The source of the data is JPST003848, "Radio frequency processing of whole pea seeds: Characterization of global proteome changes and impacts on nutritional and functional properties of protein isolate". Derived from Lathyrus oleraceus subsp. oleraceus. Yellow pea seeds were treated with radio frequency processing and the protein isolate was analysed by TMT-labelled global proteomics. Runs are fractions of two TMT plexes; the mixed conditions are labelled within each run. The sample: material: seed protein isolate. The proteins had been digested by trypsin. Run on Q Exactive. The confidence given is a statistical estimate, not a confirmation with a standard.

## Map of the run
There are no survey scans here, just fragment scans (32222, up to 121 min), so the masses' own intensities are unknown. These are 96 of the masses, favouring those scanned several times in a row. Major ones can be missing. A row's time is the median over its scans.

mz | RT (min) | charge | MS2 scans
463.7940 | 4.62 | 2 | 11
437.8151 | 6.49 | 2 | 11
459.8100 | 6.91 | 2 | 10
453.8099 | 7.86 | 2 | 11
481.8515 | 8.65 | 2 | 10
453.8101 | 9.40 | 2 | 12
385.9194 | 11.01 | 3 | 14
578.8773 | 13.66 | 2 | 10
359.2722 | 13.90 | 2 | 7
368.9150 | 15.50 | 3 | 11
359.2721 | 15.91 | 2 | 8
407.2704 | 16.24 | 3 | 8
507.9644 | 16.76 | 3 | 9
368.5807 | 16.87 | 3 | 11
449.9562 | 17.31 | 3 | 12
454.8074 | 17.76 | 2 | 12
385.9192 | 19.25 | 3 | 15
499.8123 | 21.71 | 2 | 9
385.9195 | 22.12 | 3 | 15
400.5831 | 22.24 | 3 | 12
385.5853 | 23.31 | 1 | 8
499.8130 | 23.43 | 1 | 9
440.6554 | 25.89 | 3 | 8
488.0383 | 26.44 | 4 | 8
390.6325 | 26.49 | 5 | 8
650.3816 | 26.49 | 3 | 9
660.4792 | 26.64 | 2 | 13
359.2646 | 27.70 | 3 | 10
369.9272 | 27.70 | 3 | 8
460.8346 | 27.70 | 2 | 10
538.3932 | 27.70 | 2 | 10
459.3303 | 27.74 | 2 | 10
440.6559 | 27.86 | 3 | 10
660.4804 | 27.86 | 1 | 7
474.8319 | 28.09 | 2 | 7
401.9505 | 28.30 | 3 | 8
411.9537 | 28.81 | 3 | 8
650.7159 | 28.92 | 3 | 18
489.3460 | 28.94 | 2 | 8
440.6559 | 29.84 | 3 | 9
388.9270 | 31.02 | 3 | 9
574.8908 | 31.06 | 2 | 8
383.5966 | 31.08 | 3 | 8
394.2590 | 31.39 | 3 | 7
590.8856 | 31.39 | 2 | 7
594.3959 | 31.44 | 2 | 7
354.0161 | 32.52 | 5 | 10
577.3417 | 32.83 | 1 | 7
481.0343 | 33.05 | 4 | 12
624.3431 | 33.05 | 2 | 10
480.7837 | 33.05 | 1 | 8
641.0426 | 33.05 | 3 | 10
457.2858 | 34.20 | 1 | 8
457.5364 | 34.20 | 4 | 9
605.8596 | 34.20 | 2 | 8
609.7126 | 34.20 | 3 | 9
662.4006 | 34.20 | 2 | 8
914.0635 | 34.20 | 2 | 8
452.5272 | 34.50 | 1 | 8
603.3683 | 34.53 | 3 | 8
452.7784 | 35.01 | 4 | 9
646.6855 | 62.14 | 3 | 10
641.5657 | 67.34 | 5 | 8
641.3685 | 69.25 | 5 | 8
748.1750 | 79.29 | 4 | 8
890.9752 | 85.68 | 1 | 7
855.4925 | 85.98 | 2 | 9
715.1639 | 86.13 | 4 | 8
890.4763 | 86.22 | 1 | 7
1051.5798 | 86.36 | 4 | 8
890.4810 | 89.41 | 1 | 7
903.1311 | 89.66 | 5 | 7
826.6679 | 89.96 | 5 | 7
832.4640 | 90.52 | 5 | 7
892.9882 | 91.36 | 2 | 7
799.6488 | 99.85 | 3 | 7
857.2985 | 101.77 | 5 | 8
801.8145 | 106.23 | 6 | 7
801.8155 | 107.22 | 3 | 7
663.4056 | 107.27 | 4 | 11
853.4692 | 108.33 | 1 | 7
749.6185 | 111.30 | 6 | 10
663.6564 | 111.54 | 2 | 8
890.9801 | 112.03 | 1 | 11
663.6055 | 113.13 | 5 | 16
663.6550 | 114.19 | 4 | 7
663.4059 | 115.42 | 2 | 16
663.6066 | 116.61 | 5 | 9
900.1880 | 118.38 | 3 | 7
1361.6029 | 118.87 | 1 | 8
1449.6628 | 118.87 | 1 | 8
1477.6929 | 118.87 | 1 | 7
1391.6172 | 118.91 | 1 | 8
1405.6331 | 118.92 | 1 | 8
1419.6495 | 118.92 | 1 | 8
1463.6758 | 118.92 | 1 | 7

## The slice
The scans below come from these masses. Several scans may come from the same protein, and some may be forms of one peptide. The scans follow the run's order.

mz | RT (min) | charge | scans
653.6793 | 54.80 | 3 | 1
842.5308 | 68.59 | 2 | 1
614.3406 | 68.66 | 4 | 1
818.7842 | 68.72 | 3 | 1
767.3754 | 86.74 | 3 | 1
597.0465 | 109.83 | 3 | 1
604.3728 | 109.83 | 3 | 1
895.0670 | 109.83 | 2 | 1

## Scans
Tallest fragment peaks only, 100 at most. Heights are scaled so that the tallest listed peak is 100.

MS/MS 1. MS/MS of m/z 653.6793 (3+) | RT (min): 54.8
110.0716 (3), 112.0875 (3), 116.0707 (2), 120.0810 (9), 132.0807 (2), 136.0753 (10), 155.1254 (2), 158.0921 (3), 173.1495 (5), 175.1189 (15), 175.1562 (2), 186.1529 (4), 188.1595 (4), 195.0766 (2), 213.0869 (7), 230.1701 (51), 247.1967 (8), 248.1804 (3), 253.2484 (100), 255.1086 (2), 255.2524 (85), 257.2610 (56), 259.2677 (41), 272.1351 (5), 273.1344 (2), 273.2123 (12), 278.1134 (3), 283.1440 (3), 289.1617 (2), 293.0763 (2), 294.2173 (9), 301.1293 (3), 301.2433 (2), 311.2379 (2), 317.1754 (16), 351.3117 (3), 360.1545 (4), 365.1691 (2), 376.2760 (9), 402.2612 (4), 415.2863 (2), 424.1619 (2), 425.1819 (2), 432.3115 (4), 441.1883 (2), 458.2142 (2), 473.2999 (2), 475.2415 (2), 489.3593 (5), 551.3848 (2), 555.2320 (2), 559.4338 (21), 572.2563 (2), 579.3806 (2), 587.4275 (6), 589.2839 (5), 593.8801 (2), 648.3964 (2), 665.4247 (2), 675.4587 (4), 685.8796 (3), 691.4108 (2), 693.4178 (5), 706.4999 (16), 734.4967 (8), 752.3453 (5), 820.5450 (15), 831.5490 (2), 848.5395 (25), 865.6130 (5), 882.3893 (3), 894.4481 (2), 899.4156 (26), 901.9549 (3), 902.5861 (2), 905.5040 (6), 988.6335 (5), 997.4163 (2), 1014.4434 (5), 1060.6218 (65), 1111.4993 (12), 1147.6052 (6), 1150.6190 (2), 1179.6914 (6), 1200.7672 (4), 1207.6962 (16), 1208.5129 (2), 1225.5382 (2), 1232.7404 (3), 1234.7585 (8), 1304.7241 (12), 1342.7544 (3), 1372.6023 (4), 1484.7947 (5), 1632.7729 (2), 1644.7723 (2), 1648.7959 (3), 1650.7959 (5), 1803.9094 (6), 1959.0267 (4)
Proposed peptides:
1) [TMT6plex]-K[TMT6plex]FNPDFYNWNR	secure
Protein: Pectin acetylesterase (KIW84_043262, A0A9D4XHF5)
Fragment ions:
175.1189 y1 +R
289.1617 y2 +N
475.2415 y3 +W
589.2839 y4 +N
752.3453 y5 +Y
899.4156 y6 +F
1014.4434 y7 +D
1111.4993 y8 +P
1225.5382 y9 +N
1372.6023 y10 +F
587.4275 b1 +[TMT6plex]-K[TMT6plex]
294.2173 b1++
734.4967 b2 +F
848.5395 b3 +N
473.2999 b4++ +P
1060.6218 b5 +D
1207.6962 b6 +F
685.8796 b7++ +Y
1484.7947 b8 +N
158.0921 y1-NH3
272.1351 y2-NH3
458.2142 y3-NH3
572.2563 y4-NH3
882.3893 y6-NH3
997.4163 y7-NH3
1208.5129 y9-NH3
559.4338 a1
706.4999 a2
820.5450 a3
1179.6914 a6
1959.0267 p
360.1545 PDF internal
425.1819 FYN internal
112.0875 Imm-R-NH3
120.0810 Imm-F
136.0753 Imm-Y
230.1701 cleaved tag

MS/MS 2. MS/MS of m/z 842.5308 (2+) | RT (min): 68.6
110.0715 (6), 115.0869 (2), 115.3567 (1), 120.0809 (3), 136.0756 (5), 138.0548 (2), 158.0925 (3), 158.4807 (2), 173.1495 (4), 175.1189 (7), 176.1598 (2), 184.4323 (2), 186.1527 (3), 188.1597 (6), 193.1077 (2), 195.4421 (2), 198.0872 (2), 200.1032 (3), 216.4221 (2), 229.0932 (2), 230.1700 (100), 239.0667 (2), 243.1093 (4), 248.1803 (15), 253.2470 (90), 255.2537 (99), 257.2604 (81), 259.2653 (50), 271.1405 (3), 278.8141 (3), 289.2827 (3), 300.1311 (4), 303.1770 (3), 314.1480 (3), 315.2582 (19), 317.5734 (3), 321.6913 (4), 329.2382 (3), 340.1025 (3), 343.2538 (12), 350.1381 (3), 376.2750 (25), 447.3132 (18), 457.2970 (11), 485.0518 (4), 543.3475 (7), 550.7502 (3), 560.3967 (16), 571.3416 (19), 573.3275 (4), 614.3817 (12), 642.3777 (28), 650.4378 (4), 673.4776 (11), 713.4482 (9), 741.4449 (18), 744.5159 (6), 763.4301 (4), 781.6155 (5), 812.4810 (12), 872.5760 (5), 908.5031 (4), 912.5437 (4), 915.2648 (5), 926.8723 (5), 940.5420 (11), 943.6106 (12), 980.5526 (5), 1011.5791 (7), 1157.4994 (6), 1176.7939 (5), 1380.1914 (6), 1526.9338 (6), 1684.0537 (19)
Proposed peptides:
1) [TMT6plex]-INNAVAQALLAK[TMT6plex]	secure
Protein: Tryptophan synthase (KIW84_055048, A0A9D5AKV4)
Fragment ions:
376.2750 y1 +K[TMT6plex]
447.3132 y2 +A
560.3967 y3 +L
673.4776 y4 +L
744.5159 y5 +A
872.5760 y6 +Q
943.6106 y7 +A
614.3817 y10++ +NAV
343.2538 b1 +[TMT6plex]-I
457.2970 b2 +N
571.3416 b3 +N
642.3777 b4 +A
741.4449 b5 +V
812.4810 b6 +A
940.5420 b7 +Q
1011.5791 b8 +A
315.2582 a1
543.3475 a3
713.4482 a5
912.5437 a7
1684.0537 p
271.1405 AQA internal
300.1311 NNA internal
230.1700 cleaved tag

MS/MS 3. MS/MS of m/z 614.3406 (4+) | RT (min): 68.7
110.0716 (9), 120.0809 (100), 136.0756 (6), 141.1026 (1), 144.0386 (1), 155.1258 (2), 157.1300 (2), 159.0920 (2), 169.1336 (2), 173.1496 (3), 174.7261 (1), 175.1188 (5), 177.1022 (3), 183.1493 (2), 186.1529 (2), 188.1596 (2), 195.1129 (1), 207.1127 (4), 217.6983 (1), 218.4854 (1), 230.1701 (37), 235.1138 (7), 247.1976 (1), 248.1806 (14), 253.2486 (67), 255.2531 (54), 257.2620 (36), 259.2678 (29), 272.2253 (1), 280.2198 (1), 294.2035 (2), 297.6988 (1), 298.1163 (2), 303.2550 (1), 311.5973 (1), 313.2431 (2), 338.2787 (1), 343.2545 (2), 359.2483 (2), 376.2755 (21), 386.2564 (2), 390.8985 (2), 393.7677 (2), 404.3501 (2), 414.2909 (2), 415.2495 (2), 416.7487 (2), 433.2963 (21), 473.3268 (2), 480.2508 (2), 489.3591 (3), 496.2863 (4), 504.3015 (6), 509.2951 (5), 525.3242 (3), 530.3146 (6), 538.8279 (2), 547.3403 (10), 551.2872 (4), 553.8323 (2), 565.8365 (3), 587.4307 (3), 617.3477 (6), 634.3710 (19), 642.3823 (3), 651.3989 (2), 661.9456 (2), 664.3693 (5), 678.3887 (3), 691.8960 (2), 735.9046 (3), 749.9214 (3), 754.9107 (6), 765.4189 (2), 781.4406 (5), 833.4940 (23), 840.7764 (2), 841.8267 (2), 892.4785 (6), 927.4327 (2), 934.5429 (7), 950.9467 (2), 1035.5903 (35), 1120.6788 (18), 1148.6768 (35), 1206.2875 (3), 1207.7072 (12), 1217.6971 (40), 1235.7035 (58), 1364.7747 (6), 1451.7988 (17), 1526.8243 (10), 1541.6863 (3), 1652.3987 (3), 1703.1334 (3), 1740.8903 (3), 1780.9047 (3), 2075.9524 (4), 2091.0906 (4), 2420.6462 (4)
Proposed peptides:
1) [TMT6plex]-K[TMT6plex]MDTTLSFSGFFSNGK[TMT6plex]	secure
Protein: Pectin acetylesterase (KIW84_043262, A0A9D4XHF5)
Fragment ions:
376.2755 y1 +K[TMT6plex]
433.2963 y2 +G
547.3403 y3 +N
634.3710 y4 +S
781.4406 y5 +F
587.4307 b1 +[TMT6plex]-K[TMT6plex]
833.4940 b3 +MD
934.5429 b4 +T
1035.5903 b5 +T
1148.6768 b6 +L
1235.7035 b7 +S
691.8960 b8++ +F
1526.8243 b10 +SG
359.2483 y1-NH3
530.3146 y3-NH3
617.3477 y4-NH3
509.2951 b5-H2O++
565.8365 b6-H2O++
1217.6971 b7-H2O
1364.7747 b8-H2O
1451.7988 b9-H2O
754.9107 b10-H2O++
1120.6788 a6
1207.7072 a7
120.0809 Imm-F
230.1701 cleaved tag

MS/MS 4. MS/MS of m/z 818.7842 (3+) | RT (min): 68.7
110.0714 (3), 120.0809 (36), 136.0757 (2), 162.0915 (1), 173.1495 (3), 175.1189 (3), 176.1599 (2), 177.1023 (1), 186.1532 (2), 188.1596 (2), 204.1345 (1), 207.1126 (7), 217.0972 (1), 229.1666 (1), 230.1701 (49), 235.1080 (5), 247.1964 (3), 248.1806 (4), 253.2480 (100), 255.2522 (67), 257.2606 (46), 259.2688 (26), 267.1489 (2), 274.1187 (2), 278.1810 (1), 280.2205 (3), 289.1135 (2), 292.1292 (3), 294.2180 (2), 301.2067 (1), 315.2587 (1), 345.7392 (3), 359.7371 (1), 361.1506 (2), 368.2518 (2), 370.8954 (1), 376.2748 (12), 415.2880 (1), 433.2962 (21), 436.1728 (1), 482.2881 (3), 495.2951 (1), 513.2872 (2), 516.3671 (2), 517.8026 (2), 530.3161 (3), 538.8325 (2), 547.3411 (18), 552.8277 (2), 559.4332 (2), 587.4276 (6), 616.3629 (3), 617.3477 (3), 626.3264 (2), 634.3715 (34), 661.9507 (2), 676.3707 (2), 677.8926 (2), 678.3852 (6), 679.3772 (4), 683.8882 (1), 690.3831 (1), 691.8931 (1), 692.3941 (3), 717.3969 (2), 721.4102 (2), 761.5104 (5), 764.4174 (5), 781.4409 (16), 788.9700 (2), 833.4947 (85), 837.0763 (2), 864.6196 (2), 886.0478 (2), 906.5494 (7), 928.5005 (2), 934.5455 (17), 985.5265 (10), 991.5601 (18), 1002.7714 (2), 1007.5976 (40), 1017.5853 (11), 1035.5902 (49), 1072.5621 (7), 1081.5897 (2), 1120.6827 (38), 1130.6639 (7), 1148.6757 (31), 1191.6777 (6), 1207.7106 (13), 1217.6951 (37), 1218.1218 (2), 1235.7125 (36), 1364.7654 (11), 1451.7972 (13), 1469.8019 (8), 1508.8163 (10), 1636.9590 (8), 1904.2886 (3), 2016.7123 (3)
Same neutral mass as scan 3, at another charge and at about the same time. Recurring here: scan 3's b6, b7, b8++, y1, y2, y3, y4 and y5.
Proposed peptides:
1) [TMT6plex]-K[TMT6plex]MDTTLSFSGFFSNGK[TMT6plex]	secure
Protein: Pectin acetylesterase (KIW84_043262, A0A9D4XHF5)
Fragment ions:
376.2748 y1 +K[TMT6plex]
433.2962 y2 +G
547.3411 y3 +N
634.3715 y4 +S
781.4409 y5 +F
928.5005 y6 +F
985.5265 y7 +G
1072.5621 y8 +S
587.4276 b1 +[TMT6plex]-K[TMT6plex]
294.2180 b1++
359.7371 b2++ +M
833.4947 b3 +D
934.5455 b4 +T
1035.5902 b5 +T
1148.6757 b6 +L
1235.7125 b7 +S
691.8931 b8++ +F
1469.8019 b9 +S
415.2880 y2-H2O
530.3161 y3-NH3
616.3629 y4-H2O
617.3477 y4-NH3
764.4174 y5-NH3
1017.5853 b5-H2O
1130.6639 b6-H2O
1217.6951 b7-H2O
1364.7654 b8-H2O
1451.7972 b9-H2O
1508.8163 b10-H2O
559.4332 a1
906.5494 a4
1007.5976 a5
1120.6827 a6
1207.7106 a7
207.1126 SF-CO internal
217.0972 SF-H2O internal
235.1080 SF internal
274.1187 FSG-H2O internal
292.1292 FSG internal
120.0809 Imm-F
230.1701 cleaved tag

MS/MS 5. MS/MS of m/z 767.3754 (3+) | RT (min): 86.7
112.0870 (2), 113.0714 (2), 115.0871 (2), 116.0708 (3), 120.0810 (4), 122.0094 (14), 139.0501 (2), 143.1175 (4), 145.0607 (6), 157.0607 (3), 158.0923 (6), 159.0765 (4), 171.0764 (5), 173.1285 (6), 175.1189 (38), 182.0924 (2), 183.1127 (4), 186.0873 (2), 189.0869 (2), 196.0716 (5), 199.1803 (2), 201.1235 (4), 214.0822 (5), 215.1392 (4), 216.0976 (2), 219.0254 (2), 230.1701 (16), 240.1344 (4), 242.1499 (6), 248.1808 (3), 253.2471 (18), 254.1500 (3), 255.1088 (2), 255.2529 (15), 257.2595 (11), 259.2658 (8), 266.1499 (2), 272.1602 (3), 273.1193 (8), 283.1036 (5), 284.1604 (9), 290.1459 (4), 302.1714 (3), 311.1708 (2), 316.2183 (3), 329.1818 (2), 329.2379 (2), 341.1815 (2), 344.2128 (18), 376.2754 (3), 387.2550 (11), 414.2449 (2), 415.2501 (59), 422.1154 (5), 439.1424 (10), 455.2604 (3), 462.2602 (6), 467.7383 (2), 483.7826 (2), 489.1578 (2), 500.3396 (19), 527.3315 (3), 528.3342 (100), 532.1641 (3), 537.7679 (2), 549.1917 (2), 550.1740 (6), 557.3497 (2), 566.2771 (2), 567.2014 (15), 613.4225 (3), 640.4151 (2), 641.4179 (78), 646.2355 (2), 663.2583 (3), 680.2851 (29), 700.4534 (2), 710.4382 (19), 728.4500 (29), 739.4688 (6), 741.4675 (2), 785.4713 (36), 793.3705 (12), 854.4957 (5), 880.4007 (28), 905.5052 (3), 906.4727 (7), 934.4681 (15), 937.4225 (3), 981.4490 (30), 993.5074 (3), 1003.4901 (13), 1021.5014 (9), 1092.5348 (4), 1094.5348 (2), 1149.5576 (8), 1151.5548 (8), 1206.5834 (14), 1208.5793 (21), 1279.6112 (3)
Proposed peptides:
1) [+229.1629]-NAILSGC[+45.9877]SAGGLTSILQC[+45.9877]DR	probable
Protein: Pectin acetylesterase (KIW84_043262, A0A9D4XHF5)
Fragment ions:
175.1189 y1 +R
290.1459 y2 +D
439.1424 y3 +C[+45.9877]
567.2014 y4 +Q
680.2851 y5 +L
793.3705 y6 +I
880.4007 y7 +S
981.4490 y8 +T
1094.5348 y9 +L
1151.5548 y10 +G
1208.5793 y11 +G
1279.6112 y12 +A
344.2128 b1 +[+229.1629]-N
415.2501 b2 +A
528.3342 b3 +I
641.4179 b4 +L
728.4500 b5 +S
785.4713 b6 +G
934.4681 b7 +C[+45.9877]
1021.5014 b8 +S
1092.5348 b9 +A
1149.5576 b10 +G
1206.5834 b11 +G
158.0923 y1-NH3
273.1193 y2-NH3
422.1154 y3-NH3
549.1917 y4-H2O
550.1740 y4-NH3
663.2583 y5-NH3
710.4382 b5-H2O
1003.4901 b8-H2O
316.2183 a1
387.2550 a2
500.3396 a3
613.4225 a4
700.4534 a5
906.4727 a7
993.5074 a8
145.0607 SG internal
159.0765 SA internal
171.0764 TS-H2O internal
173.1285 LS-CO internal
183.1127 LS-H2O internal
186.0873 AGG internal
189.0869 TS internal
201.1235 LS internal
215.1392 LT internal
216.0976 SAG internal
242.1499 LQ internal
254.1500 GLT-H2O internal
272.1602 GLT internal
284.1604 LTS-H2O internal
302.1714 LTS internal
329.1818 GGLT internal
112.0870 Imm-R-NH3
230.1701 cleaved tag

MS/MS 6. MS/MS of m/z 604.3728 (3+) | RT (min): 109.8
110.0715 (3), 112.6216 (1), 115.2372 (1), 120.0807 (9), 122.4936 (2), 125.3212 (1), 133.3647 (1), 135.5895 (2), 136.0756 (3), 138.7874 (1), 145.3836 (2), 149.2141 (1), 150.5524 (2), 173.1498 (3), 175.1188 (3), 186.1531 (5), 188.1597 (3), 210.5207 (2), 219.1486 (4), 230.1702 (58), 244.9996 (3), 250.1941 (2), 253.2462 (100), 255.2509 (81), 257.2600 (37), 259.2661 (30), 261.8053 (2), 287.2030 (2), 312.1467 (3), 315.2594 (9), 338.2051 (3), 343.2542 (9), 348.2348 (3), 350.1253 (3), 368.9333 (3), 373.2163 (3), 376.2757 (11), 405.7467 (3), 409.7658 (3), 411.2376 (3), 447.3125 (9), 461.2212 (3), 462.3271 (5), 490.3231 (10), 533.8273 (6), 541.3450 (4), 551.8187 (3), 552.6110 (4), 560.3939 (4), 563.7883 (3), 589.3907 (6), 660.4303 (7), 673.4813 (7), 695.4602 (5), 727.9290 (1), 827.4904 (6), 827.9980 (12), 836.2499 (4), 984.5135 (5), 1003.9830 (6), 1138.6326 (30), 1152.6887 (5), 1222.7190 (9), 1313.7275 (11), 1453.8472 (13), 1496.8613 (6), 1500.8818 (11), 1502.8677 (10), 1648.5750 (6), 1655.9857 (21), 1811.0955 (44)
Proposed peptides:
1) [TMT6plex]-IFVAVIEDLLAK[TMT6plex] with a sodium ion in place of a proton (+21.982 Da) (unlocalised)	probable
Protein: Pectin acetylesterase (KIW84_043262, A0A9D4XHF5)
Fragment ions:
376.2757 y1 +K[TMT6plex]
447.3125 y2 +A
560.3939 y3 +L
673.4813 y4 +L
405.7467 y5++ +D[Cation:Na]
1222.7190 y9
343.2542 b1 +[TMT6plex]-I
490.3231 b2 +F
589.3907 b3 +V
660.4303 b4 +A
1138.6326 b8
315.2594 a1
462.3271 a2
1811.0955 p
120.0807 Imm-F
230.1702 cleaved tag

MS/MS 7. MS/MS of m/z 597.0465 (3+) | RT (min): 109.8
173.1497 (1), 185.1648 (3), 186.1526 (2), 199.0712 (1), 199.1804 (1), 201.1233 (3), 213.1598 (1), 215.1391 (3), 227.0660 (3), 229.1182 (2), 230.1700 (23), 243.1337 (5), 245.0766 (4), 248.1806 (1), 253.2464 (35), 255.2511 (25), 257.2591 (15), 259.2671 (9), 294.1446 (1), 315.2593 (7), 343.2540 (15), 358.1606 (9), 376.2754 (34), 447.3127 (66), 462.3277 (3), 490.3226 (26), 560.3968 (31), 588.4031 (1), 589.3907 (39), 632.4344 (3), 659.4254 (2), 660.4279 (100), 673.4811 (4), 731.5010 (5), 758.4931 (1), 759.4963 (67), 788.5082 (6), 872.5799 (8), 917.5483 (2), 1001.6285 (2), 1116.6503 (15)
Against scan 6, the neutral mass is about 21.98 Da lighter. The peaks in common include scan 6's b1, b2, b3, b4, y1, y2, y3 and y4. Shifted by that mass: scan 6's b8 to 1116.6503.
Proposed peptides:
1) [TMT6plex]-IFVAVIEDLLAK[TMT6plex]	secure
Protein: Pectin acetylesterase (KIW84_043262, A0A9D4XHF5)
Fragment ions:
376.2754 y1 +K[TMT6plex]
447.3127 y2 +A
560.3968 y3 +L
673.4811 y4 +L
788.5082 y5 +D
917.5483 y6 +E
343.2540 b1 +[TMT6plex]-I
490.3226 b2 +F
589.3907 b3 +V
660.4279 b4 +A
759.4963 b5 +V
872.5799 b6 +I
1001.6285 b7 +E
1116.6503 b8 +D
315.2593 a1
462.3277 a2
632.4344 a4
731.5010 a5
185.1648 VI-CO internal
201.1233 DL-CO internal
213.1598 VI internal
215.1391 IE-CO internal
227.0660 ED-H2O internal
229.1182 DL internal
243.1337 IE internal
245.0766 ED internal
358.1606 IED internal
230.1700 cleaved tag

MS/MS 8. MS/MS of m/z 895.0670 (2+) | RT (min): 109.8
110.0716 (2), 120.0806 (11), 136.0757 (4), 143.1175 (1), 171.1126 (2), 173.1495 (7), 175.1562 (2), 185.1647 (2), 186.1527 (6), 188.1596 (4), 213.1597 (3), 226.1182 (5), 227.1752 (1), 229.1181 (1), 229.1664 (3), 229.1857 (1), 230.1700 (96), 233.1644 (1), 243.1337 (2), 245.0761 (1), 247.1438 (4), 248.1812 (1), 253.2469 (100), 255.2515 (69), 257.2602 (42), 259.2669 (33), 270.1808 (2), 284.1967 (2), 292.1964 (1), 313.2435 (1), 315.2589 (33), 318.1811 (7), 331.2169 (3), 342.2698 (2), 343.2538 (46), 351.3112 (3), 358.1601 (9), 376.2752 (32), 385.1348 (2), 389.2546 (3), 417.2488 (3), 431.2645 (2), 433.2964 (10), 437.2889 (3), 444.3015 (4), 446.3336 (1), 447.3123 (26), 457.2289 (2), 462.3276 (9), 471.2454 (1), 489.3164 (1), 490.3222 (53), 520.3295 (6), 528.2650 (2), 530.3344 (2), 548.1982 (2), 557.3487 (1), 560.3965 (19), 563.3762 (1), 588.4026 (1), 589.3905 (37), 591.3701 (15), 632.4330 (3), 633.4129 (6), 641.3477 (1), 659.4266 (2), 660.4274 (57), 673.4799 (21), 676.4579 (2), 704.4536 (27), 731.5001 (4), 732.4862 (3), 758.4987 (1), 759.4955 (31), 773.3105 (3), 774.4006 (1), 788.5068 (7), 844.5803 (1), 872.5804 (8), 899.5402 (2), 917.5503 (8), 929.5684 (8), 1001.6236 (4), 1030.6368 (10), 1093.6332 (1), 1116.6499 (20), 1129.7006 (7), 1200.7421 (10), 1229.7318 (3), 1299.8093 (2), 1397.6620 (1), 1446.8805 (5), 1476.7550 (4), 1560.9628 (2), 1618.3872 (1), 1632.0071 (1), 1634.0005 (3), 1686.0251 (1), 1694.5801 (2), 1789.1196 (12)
The same neutral mass as scan 7, at another charge and at about the same time. Recurring here: scan 7's b7, b8, y1, y2, y3, y4, y5 and y6.
Proposed peptides:
1) [TMT6plex]-IFVAVIEDLLAK[TMT6plex]	secure
Protein: Pectin acetylesterase (KIW84_043262, A0A9D4XHF5)
Fragment ions:
376.2752 y1 +K[TMT6plex]
447.3123 y2 +A
560.3965 y3 +L
673.4799 y4 +L
788.5068 y5 +D
917.5503 y6 +E
1030.6368 y7 +I
1129.7006 y8 +V
1200.7421 y9 +A
1299.8093 y10 +V
1446.8805 y11 +F
343.2538 b1 +[TMT6plex]-I
490.3222 b2 +F
589.3905 b3 +V
660.4274 b4 +A
759.4955 b5 +V
872.5804 b6 +I
1001.6236 b7 +E
1116.6499 b8 +D
1229.7318 b9 +L
899.5402 y6-H2O
315.2589 a1
462.3276 a2
632.4330 a4
731.5001 a5
844.5803 a6
1789.1196 p
143.1175 VA-CO internal
171.1126 VA internal
185.1647 VI-CO internal
213.1597 VI internal
227.1752 LL internal
229.1181 DL internal
243.1337 IE internal
245.0761 ED internal
247.1438 FV internal
270.1808 VAV internal
284.1967 AVI internal
318.1811 FVA internal
358.1601 IED internal
417.2488 FVAV internal
457.2289 VIED internal
471.2454 IEDL internal
120.0806 Imm-F
230.1700 cleaved tag

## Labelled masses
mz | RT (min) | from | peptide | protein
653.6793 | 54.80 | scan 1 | [TMT6plex]-K[TMT6plex]FNPDFYNWNR | Pectin acetylesterase (A0A9D4XHF5)
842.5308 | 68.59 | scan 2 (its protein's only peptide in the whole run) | [TMT6plex]-INNAVAQALLAK[TMT6plex] | Tryptophan synthase (A0A9D5AKV4) (rests on one peptide)
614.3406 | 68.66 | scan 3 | [TMT6plex]-K[TMT6plex]MDTTLSFSGFFSNGK[TMT6plex] | Pectin acetylesterase (A0A9D4XHF5)
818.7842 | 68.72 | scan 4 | [TMT6plex]-K[TMT6plex]MDTTLSFSGFFSNGK[TMT6plex] | Pectin acetylesterase (A0A9D4XHF5)
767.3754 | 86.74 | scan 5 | [+229.1629]-NAILSGC[+45.9877]SAGGLTSILQC[+45.9877]DR | Pectin acetylesterase (A0A9D4XHF5)
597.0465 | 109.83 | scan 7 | [TMT6plex]-IFVAVIEDLLAK[TMT6plex] | Pectin acetylesterase (A0A9D4XHF5)
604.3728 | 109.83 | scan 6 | [TMT6plex]-IFVAVIEDLLAK[TMT6plex] with a sodium ion in place of a proton (+21.982 Da); the site is not settled | Pectin acetylesterase (A0A9D4XHF5)
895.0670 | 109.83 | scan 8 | [TMT6plex]-IFVAVIEDLLAK[TMT6plex] | Pectin acetylesterase (A0A9D4XHF5)

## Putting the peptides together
- Scans 1, 3, 4, 5, 6, 7 and 8: 4 peptides of Pectin acetylesterase (KIW84_043262, A0A9D4XHF5). These scans cover residues 93-119, 150-161 and 168-187 of its 393 residues.